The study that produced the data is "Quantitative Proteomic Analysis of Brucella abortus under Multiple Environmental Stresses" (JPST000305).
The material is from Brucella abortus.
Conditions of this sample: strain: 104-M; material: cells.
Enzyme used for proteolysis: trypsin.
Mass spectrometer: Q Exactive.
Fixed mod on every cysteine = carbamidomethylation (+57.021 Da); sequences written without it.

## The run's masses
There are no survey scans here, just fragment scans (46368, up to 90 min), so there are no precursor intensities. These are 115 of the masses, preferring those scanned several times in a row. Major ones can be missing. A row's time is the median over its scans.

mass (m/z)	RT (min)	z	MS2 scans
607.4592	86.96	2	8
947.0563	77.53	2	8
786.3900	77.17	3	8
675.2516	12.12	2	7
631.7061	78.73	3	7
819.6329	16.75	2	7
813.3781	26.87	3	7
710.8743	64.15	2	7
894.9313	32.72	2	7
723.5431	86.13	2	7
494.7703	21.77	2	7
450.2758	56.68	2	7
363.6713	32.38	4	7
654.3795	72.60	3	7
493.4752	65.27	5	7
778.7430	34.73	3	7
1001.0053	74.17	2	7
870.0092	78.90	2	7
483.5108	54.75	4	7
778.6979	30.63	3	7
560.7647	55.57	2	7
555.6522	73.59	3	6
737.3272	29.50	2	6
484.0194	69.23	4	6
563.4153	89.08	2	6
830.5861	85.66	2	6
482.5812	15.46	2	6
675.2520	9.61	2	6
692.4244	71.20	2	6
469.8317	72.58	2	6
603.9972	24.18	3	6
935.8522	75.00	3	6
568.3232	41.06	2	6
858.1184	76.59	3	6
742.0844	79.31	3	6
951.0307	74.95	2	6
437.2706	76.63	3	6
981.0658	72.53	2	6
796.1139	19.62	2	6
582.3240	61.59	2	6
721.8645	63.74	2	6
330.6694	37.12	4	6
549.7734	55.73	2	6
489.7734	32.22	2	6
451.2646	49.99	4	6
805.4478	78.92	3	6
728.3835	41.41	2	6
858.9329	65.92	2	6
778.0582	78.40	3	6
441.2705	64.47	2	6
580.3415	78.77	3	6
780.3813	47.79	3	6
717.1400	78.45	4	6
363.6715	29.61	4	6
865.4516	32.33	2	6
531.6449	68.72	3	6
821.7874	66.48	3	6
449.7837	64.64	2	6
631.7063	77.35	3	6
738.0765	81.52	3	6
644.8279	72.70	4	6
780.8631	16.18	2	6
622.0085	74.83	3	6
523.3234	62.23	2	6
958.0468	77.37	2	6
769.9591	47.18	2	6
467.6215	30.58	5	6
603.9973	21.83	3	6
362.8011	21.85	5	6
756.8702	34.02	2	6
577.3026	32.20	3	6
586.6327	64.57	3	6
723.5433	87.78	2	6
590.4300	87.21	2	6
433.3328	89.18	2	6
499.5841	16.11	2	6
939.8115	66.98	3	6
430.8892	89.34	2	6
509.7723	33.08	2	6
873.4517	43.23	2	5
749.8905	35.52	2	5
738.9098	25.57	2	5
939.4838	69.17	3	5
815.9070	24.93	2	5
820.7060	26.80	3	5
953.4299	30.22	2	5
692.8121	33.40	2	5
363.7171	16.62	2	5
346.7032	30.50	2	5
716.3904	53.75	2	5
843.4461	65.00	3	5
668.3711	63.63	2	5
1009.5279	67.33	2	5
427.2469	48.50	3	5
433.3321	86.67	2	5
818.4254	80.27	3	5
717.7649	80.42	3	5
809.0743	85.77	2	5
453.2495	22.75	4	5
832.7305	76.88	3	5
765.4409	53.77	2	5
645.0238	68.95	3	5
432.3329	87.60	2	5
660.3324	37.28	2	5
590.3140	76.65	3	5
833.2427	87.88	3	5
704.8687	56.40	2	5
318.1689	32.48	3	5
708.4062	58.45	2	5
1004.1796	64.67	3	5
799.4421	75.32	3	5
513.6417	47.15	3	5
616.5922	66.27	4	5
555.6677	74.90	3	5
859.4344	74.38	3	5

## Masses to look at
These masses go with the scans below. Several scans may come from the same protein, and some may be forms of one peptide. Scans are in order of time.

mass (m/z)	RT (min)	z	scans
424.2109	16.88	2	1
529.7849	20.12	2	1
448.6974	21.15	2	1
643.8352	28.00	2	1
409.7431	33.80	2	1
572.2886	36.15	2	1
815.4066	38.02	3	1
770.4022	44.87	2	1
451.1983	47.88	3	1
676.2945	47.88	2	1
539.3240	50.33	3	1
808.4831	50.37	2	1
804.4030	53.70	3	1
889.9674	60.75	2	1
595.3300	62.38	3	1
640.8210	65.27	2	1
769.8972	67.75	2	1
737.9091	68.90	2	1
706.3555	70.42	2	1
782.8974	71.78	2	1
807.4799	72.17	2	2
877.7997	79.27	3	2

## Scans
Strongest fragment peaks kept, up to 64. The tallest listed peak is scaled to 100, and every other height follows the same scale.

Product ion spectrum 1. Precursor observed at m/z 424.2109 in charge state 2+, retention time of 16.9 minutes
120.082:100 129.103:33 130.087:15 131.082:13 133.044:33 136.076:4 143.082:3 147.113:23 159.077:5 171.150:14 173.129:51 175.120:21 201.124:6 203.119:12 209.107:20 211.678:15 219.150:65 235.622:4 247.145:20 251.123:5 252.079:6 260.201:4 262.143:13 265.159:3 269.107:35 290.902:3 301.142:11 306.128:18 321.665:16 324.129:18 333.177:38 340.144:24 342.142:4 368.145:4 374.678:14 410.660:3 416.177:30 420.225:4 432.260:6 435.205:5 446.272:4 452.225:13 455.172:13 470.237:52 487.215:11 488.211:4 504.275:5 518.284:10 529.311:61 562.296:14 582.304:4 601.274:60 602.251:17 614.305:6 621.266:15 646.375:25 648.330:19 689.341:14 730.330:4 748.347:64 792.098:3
Assigned peaks:
147.113	y1+
262.143	y2+
333.177	y3+
470.237	y4+
235.622	y4++
601.274	y5+
301.142	y5++
748.347	y6+
374.678	y6++
247.145	b2+
129.103	y1-H2O+
130.087	y1-NH3+
452.225	y4-H2O+
730.330	y6-H2O+
219.150	a2+
269.107	internal MH
324.129	internal HAD
340.144	internal MHA
416.177	internal FMH
455.172	internal MHAD
487.215	internal FMHA
120.082	Imm-F
Top candidate: VFMHADK
How sure: very strong
From: Orotate phosphoribosyltransferase (pyrE, Q57E89)

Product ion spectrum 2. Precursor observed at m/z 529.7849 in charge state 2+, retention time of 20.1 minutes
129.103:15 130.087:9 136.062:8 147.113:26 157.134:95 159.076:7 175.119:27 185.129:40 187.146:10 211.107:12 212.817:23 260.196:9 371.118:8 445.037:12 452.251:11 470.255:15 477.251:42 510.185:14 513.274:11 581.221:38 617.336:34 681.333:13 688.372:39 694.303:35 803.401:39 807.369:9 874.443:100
Assigned peaks:
175.119	y1+
617.336	y6+
688.372	y7+
803.401	y8+
874.443	y9+
185.129	b2+
513.274	y5-NH3+
157.134	a2+
159.076	internal AS
Top candidate: AIADASGAQVR
How sure: very strong
From: IdhA, myo-inositol 2-dehydrogenase (idhA, Q578J6)

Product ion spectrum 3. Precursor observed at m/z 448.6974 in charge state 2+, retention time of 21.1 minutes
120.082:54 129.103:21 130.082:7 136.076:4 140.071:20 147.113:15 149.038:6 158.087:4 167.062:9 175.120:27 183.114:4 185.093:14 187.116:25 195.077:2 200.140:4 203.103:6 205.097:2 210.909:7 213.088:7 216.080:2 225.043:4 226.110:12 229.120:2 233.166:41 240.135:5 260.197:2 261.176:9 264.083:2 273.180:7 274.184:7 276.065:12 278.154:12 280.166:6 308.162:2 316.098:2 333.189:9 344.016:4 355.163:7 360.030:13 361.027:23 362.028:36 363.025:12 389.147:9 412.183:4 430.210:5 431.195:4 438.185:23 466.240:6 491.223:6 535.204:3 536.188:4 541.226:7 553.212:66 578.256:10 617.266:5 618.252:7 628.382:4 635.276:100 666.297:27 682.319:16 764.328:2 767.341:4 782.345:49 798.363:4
Assigned peaks:
147.113	y1+
278.154	y2+
438.185	y3+
553.212	y4+
666.297	y5+
767.341	y6+
129.103	y1-H2O+
535.204	y4-H2O+
536.188	y4-NH3+
213.088	b2-H2O+
203.103	a2+
389.147	internal IDC
Top candidate: ETIDCMK
How sure: very strong
From: Orotate phosphoribosyltransferase (pyrE, Q57E89)

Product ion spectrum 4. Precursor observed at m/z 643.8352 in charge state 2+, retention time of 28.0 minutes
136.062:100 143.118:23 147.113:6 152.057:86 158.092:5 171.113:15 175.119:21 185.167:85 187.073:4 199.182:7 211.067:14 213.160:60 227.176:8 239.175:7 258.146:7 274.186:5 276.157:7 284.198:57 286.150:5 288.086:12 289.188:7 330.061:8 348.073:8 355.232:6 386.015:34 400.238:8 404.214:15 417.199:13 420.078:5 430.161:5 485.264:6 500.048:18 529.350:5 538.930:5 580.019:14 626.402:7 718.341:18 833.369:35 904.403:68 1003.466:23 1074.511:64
Assigned peaks:
147.113	y1+
289.188	y3+
404.214	y4+
718.341	y7+
833.369	y8+
904.403	y9+
1003.466	y10+
1074.511	y11+
213.160	b2+
284.198	b3+
185.167	a2+
143.118	internal VA-CO
171.113	internal VA
187.073	internal AD
430.161	internal DANE
Top candidate: LVAVADANEDAAK
How sure: very strong
From: IdhA, myo-inositol 2-dehydrogenase (idhA, Q578J6)

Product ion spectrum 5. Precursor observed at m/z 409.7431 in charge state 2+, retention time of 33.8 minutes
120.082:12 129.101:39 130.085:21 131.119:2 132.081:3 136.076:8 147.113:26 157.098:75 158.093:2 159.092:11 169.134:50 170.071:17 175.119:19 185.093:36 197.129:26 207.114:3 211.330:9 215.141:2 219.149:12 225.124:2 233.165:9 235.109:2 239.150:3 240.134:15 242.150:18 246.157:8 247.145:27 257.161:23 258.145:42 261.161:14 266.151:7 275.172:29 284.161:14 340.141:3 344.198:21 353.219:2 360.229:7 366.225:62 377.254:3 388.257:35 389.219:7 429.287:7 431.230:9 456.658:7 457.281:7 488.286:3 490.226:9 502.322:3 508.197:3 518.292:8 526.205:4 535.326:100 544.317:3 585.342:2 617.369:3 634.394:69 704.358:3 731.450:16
Assigned peaks:
147.113	y1+
275.172	y2+
388.257	y3+
535.326	y4+
634.394	y5+
731.450	y6+
366.225	y6++
185.093	b2+
284.161	b3+
431.230	b4+
544.317	b5+
129.101	y1-H2O+
130.085	y1-NH3+
257.161	y2-H2O+
258.145	y2-NH3+
617.369	y5-NH3+
266.151	b3-H2O+
157.098	a2+
169.134	internal PV-CO
197.129	internal PV
219.149	internal VF-CO
233.165	internal FL-CO
242.150	internal LQ
247.145	internal VF
261.161	internal FL
344.198	internal PVF
360.229	internal VFL
389.219	internal FLQ
457.281	internal PVFL
488.286	internal VFLQ
585.342	internal PVFLQ
120.082	Imm-F
Top candidate: SPVFLQK
How sure: very strong
From: Orotate phosphoribosyltransferase (pyrE, Q57E89)

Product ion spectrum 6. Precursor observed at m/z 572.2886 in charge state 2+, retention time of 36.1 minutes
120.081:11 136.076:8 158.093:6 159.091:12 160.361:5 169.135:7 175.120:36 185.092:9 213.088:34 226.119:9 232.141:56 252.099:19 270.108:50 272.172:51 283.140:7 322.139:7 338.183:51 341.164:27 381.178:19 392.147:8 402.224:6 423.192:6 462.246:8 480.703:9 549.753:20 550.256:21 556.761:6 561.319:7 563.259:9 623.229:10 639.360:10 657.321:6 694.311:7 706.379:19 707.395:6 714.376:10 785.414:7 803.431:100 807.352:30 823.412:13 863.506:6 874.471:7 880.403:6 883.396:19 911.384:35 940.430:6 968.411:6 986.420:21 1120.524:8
Assigned peaks:
706.379	y6+
803.431	y7+
402.224	y7++
874.471	y8+
213.088	b2+
270.108	b3+
785.414	y7-H2O+
252.099	b3-H2O+
185.092	a2+
226.119	internal PGA
381.178	internal PPAD
136.076	Imm-Y
Top candidate: DPGAPPADYIK
How sure: strong
From: IdhA, myo-inositol 2-dehydrogenase (idhA, Q578J6)

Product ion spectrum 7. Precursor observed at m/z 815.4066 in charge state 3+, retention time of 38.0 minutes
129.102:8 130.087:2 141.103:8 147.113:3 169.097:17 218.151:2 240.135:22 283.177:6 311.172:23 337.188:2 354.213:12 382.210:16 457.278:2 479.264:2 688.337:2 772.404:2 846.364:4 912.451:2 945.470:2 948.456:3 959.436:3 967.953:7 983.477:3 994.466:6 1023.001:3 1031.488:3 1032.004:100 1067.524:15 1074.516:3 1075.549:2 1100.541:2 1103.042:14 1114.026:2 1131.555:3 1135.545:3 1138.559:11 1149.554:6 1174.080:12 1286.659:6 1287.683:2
Assigned peaks: none
Top candidate: unassigned

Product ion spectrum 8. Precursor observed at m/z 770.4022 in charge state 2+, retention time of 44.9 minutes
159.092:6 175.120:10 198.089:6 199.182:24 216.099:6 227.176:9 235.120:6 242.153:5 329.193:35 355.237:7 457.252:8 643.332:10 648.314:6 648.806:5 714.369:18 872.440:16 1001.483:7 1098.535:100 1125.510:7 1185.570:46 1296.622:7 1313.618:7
Assigned peaks:
175.120	y1+
1185.570	y10+
1313.618	y11+
227.176	b2+
355.237	b3+
648.314	y11-H2O++
648.806	y11-NH3++
199.182	a2+
Top candidate: ILQDRTGDGYVFR
How sure: weak
From: Bifunctional glutamine synthetase adenylyltransferase/adenylyl-removing enzyme (glnE, Q2YMX3), if the peptide is right

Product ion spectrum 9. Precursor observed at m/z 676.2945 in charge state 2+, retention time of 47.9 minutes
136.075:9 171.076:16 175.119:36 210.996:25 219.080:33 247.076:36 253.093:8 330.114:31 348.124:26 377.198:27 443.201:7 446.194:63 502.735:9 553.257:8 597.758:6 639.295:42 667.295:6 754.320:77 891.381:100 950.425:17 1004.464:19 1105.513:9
Assigned peaks:
175.119	y1+
377.198	y3+
639.295	y5+
754.320	y6+
891.381	y7+
446.194	y7++
1004.464	y8+
502.735	y8++
1105.513	y9+
553.257	y9++
247.076	b2+
348.124	b3+
330.114	b3-H2O+
443.201	b4-H2O+
219.080	a2+
667.295	p-H2O++
253.093	internal HD
Top candidate: DMTIHDFDMAR
How sure: very strong
From: IdhA, myo-inositol 2-dehydrogenase (idhA, Q578J6)

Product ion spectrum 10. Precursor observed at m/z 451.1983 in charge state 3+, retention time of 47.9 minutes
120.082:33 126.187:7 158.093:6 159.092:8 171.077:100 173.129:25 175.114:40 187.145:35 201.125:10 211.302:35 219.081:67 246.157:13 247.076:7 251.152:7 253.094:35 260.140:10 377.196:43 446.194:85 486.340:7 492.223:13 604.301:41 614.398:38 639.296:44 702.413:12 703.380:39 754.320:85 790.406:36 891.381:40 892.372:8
Same neutral mass as scan 9, in a different charge state and at about the same time. Recurring here: that scan's b2+, y3+, y5+, y6+, y7+ and y7++.
Assigned peaks:
246.157	y2+
377.196	y3+
492.223	y4+
639.296	y5+
754.320	y6+
891.381	y7+
446.194	y7++
247.076	b2+
158.093	y1-NH3+
219.081	a2+
251.152	internal IH
253.094	internal HD
120.082	Imm-F
Top candidate: DMTIHDFDMAR
How sure: very strong
From: IdhA, myo-inositol 2-dehydrogenase (idhA, Q578J6)

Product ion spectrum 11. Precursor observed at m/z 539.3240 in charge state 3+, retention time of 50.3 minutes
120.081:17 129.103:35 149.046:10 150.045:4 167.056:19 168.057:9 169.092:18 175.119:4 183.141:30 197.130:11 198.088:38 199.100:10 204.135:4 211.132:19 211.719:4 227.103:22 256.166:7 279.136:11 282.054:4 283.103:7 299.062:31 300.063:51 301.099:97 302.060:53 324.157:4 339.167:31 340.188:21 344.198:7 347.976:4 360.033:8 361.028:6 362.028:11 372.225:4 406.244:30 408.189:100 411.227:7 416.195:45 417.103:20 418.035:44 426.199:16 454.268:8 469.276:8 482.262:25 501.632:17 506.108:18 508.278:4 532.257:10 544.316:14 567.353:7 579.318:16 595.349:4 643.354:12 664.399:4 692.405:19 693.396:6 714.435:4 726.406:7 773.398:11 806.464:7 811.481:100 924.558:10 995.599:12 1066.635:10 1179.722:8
Assigned peaks:
175.119	y1+
544.316	y5+
714.435	y7+
811.481	y8+
406.244	y8++
924.558	y9+
995.599	y10+
1066.635	y11+
1179.722	y12+
469.276	y14+++
501.632	y15+++
692.405	b7+
454.268	y9-NH3++
Top candidate: LPPELAAIPAVKPGSR
How sure: very strong
From: Orotate phosphoribosyltransferase (pyrE, Q57E89)

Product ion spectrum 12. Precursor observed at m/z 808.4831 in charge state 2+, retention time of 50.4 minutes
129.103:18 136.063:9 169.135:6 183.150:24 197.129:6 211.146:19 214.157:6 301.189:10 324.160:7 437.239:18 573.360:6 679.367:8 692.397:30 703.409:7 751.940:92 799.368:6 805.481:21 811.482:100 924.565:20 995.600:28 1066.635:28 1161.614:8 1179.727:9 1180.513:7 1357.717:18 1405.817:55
Same neutral mass as scan 11, in a different charge state and at about the same time. Shared peaks include that scan's b7+, y8+, y9+, y10+, y11+ and y12+.
Assigned peaks:
811.482	y8+
924.565	y9+
995.600	y10+
1066.635	y11+
1179.727	y12+
1405.817	y14+
703.409	y14++
751.940	y15++
211.146	b2+
437.239	b4+
692.397	b7+
805.481	b8+
183.150	a2+
Top candidate: LPPELAAIPAVKPGSR
How sure: strong
From: Orotate phosphoribosyltransferase (pyrE, Q57E89)

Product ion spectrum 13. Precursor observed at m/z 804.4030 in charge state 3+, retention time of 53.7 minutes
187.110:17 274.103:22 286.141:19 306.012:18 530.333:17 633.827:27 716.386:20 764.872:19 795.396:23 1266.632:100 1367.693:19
Assigned peaks:
530.333	y4+
716.386	y6+
1266.632	y11+
633.827	y11++
1367.693	y12+
274.103	b3+
286.141	internal VDA
Top candidate: ASDVDAVLICTPTNTHADLIER
How sure: weak
From: IdhA, myo-inositol 2-dehydrogenase (idhA, Q578J6), if the peptide is right

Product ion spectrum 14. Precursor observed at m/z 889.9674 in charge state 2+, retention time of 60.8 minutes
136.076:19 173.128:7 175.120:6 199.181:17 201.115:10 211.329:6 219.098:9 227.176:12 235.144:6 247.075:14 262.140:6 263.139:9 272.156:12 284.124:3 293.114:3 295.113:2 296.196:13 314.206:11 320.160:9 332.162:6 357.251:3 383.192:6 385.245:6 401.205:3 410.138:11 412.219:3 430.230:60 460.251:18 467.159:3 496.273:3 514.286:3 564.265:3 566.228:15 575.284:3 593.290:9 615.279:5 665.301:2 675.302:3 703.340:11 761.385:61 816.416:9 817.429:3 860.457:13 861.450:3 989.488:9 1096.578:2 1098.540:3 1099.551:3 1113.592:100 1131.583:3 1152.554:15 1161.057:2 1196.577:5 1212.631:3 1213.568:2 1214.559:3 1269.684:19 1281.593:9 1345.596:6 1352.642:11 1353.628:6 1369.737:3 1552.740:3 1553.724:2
Assigned peaks:
262.140	y2+
430.230	y4+
593.290	y5+
761.385	y7+
860.457	y8+
989.488	y9+
1152.554	y10+
1281.593	y11+
1352.642	y12+
1552.740	y14+
227.176	b2+
314.206	b3+
412.219	y4-H2O+
575.284	y5-H2O+
296.196	b3-H2O+
199.181	a2+
284.124	internal PAD
293.114	internal EY
332.162	internal PAY
385.245	internal ISLA
401.205	internal SLAE
615.279	internal PAYPAD
136.076	Imm-Y
Top candidate: LISLAEYEVPAYPADK
How sure: very strong
From: Orotate phosphoribosyltransferase (pyrE, Q57E89)

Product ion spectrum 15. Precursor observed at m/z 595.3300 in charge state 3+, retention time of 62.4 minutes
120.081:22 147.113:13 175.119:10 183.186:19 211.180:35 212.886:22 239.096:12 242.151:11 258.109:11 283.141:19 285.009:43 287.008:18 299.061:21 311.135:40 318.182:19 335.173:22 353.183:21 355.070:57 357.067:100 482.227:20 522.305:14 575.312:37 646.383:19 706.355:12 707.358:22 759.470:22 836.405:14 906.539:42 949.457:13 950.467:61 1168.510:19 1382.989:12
Assigned peaks:
175.119	y1+
646.383	y6+
759.470	y7+
906.539	y8+
522.305	y9++
258.109	b3+
311.135	b4-H2O+
242.151	internal GAI
120.081	Imm-F
Top candidate: EAGAILEGHFILTSGLR
How sure: strong
From: Orotate phosphoribosyltransferase (pyrE, Q57E89)

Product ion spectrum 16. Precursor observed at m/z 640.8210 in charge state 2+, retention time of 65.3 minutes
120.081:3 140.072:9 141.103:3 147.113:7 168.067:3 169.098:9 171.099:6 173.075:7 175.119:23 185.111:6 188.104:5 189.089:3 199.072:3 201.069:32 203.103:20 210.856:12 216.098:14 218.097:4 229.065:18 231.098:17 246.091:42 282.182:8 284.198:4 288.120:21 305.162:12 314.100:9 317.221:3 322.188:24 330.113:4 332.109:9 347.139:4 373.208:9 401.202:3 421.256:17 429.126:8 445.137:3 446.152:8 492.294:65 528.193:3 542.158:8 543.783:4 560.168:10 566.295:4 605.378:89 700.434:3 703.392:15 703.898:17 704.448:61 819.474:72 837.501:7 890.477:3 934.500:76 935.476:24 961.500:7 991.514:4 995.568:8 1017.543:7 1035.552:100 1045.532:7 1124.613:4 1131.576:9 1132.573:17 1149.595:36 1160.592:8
Assigned peaks:
175.119	y1+
322.188	y2+
421.256	y3+
492.294	y4+
605.378	y5+
704.448	y6+
819.474	y7+
934.500	y8+
1035.552	y9+
1149.595	y10+
246.091	b2+
347.139	b3+
305.162	y2-NH3+
1017.543	y9-H2O+
1131.576	y10-H2O+
1132.573	y10-NH3+
566.295	y10-H2O++
229.065	b2-NH3+
330.113	b3-NH3+
445.137	b4-NH3+
560.168	b5-NH3+
218.097	a2+
188.104	internal NT-CO
216.098	internal NT
284.198	internal VLA
314.100	internal TDD-H2O
332.109	internal TDD
446.152	internal NTDD
120.081	Imm-F
Top candidate: MNTDDVLAVFR
How sure: very strong
From: Orotate phosphoribosyltransferase (pyrE, Q57E89)
Likely co-fragmented peptide: TEGIIPALESAHAIAQAVK, 3+, precursor 640.36. Ions: y1+ 147.113, b2+ 231.098, b3+ 288.120, y3+ 317.221, b4+ 401.202, y7+ 700.434, y8+ 837.501, y10+ 995.568, y11+ 1124.613

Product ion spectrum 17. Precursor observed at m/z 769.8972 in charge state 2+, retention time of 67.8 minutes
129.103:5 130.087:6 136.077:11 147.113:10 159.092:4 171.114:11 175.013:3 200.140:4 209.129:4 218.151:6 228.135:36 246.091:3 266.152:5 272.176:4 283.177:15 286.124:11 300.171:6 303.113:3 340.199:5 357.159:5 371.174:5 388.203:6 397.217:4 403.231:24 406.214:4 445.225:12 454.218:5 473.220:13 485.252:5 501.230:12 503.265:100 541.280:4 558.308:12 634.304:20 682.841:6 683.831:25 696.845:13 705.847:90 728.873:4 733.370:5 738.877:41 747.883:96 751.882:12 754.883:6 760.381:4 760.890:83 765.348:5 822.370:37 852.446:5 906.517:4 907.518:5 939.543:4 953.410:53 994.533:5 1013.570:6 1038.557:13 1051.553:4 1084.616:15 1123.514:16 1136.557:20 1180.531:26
Assigned peaks: none
Top candidate: no reliable match

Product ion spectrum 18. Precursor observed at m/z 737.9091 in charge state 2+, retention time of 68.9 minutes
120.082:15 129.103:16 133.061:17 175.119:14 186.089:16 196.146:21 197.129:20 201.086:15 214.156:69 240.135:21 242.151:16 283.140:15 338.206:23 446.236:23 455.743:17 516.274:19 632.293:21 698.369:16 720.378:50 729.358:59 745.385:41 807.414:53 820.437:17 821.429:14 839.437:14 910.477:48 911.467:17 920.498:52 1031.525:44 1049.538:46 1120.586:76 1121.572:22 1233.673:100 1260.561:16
Assigned peaks:
175.119	y1+
720.378	y5+
807.414	y6+
920.498	y7+
1049.538	y8+
1120.586	y9+
1233.673	y10+
242.151	b2+
1031.525	y8-H2O+
516.274	y8-H2O++
338.206	b3-NH3+
214.156	a2+
201.086	internal AE
Top candidate: QILAELSPYVWR
How sure: very strong
From: Bifunctional glutamine synthetase adenylyltransferase/adenylyl-removing enzyme (glnE, Q2YMX3)
Likely co-fragmented peptide: WGVSAAAPVAVAAAGGAAPAAAAEEKTEFDVVLADGGANK, 5+, precursor 736.98. Ions: y5+ 446.236, y8+ 745.385, b9+ 839.437, b10+ 910.477

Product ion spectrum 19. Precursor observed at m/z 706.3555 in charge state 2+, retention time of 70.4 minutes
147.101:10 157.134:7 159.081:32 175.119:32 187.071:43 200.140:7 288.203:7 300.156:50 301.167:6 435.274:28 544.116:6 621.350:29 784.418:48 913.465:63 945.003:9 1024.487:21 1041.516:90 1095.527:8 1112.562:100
Assigned peaks:
175.119	y1+
288.203	y2+
435.274	y3+
621.350	y4+
784.418	y5+
913.465	y6+
1041.516	y7+
1112.562	y8+
187.071	b2+
300.156	b3+
1024.487	y7-NH3+
1095.527	y8-NH3+
Top candidate: DALAQEYWFLR
How sure: very strong
From: Bifunctional glutamine synthetase adenylyltransferase/adenylyl-removing enzyme (glnE, Q2YMX3)

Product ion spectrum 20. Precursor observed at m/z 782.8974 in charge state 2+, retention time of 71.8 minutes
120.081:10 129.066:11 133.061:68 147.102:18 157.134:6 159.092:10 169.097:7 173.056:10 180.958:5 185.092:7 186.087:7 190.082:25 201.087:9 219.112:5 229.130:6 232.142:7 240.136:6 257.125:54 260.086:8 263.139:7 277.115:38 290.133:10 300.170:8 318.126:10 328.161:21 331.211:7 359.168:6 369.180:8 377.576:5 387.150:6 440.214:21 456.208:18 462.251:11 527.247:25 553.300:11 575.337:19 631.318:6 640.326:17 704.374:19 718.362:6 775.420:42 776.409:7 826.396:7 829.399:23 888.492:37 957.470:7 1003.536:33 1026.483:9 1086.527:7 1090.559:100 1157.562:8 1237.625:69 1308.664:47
Assigned peaks:
232.142	y2+
331.211	y3+
462.251	y4+
575.337	y5+
704.374	y6+
775.420	y7+
888.492	y8+
1003.536	y9+
1090.559	y10+
1237.625	y11+
1308.664	y12+
129.066	b2+
257.125	b3+
328.161	b4+
1086.527	b11-NH3+
229.130	a3+
300.170	a4+
186.087	internal GQ
201.087	internal AE
219.112	internal AF
120.081	Imm-F
Top candidate: AGQAFSDLAELMVGR
How sure: very strong
From: Bifunctional glutamine synthetase adenylyltransferase/adenylyl-removing enzyme (glnE, Q2YMX3)

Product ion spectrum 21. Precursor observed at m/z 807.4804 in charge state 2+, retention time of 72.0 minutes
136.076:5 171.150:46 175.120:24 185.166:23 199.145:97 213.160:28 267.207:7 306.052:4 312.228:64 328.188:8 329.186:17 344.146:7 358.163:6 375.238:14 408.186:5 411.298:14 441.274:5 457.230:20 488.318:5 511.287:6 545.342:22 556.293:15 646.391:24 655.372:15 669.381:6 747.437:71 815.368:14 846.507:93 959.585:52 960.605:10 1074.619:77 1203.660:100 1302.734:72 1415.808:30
Assigned peaks:
175.120	y1+
375.238	y3+
488.318	y4+
545.342	y5+
646.391	y6+
747.437	y7+
846.507	y8+
959.585	y9+
1074.619	y10+
1203.660	y11+
1302.734	y12+
1415.808	y13+
199.145	b2+
312.228	b3+
411.298	b4+
655.372	b6+
171.150	a2+
185.166	internal VI-CO
213.160	internal VI
328.188	internal DIV
344.146	internal VED
358.163	internal EDI
441.274	internal VIVE
457.230	internal IVED
Top candidate: VVIVEDIVTTGLSIR
How sure: very strong
From: Orotate phosphoribosyltransferase (pyrE, Q57E89)

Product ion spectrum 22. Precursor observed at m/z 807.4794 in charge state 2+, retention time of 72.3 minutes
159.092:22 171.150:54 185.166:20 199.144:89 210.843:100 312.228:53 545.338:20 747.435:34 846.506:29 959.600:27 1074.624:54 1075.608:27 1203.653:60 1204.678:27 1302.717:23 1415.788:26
Same precursor as scan 21 and at about the same time. The peaks in common include scan 21's y5+, y7+, y8+, y9+, y10+, y11+, y12+ and y13+.
Assigned peaks:
545.338	y5+
747.435	y7+
846.506	y8+
959.600	y9+
1074.624	y10+
1203.653	y11+
1302.717	y12+
1415.788	y13+
199.144	b2+
312.228	b3+
171.150	a2+
Top candidate: VVIVEDIVTTGLSIR
How sure: very strong
From: Orotate phosphoribosyltransferase (pyrE, Q57E89)

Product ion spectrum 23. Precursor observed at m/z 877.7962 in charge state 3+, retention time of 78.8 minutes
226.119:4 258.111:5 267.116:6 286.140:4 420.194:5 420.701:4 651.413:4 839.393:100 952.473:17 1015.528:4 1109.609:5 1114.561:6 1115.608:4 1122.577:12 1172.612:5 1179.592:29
Assigned peaks:
839.393	y7+
420.194	y7++
952.473	y8+
1122.577	y10+
1179.592	y11+
258.111	b3+
1015.528	b10+
1114.561	b11+
226.119	internal GPA
286.140	internal DLG
Top candidate: AADLGPIDYVVGPAIGGLIPSYETSR
How sure: strong
From: Orotate phosphoribosyltransferase (pyrE, Q57E89)

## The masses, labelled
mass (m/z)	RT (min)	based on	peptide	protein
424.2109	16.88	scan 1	VFMHADK	pyrE
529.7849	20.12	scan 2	AIADASGAQVR	idhA
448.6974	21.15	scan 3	ETIDCMK	pyrE
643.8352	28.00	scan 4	LVAVADANEDAAK	idhA
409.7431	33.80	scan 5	SPVFLQK	pyrE
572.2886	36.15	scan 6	DPGAPPADYIK	idhA
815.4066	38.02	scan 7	no label	-
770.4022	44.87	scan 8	ILQDRTGDGYVFR (only a guess)	glnE, if the peptide is right
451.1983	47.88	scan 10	DMTIHDFDMAR	idhA
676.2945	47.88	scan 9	DMTIHDFDMAR	idhA
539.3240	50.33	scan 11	LPPELAAIPAVKPGSR	pyrE
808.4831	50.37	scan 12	LPPELAAIPAVKPGSR	pyrE
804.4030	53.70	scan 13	ASDVDAVLICTPTNTHADLIER (uncertain)	idhA, if the peptide is right
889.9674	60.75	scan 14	LISLAEYEVPAYPADK	pyrE
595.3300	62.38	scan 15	EAGAILEGHFILTSGLR	pyrE
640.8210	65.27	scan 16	MNTDDVLAVFR	pyrE
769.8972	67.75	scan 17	no label	-
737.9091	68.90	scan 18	QILAELSPYVWR	glnE
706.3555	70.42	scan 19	DALAQEYWFLR	glnE
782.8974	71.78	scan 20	AGQAFSDLAELMVGR	glnE
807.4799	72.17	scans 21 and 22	VVIVEDIVTTGLSIR	pyrE
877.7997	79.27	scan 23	AADLGPIDYVVGPAIGGLIPSYETSR	pyrE

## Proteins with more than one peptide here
- Scans 1, 3, 5, 11, 12, 14, 15, 16, 21, 22 and 23: 9 peptides of Orotate phosphoribosyltransferase (pyrE, Q57E89). These scans cover residues 1-35, 38-44, 58-83, 112-133 and 159-190 of its 192 residues.
- Scans 2, 4, 6, 9 and 10: 4 peptides of IdhA, myo-inositol 2-dehydrogenase (idhA, Q578J6). These scans cover residues 29-52, 152-162 and 170-180 of its 334 residues. Scan 13 may belong here too.
- Scans 18, 19 and 20: 3 peptides of Bifunctional glutamine synthetase adenylyltransferase/adenylyl-removing enzyme (glnE, Q2YMX3). These scans cover residues 300-311, 397-407 and 664-678 of its 983 residues. Scan 8 may belong here too.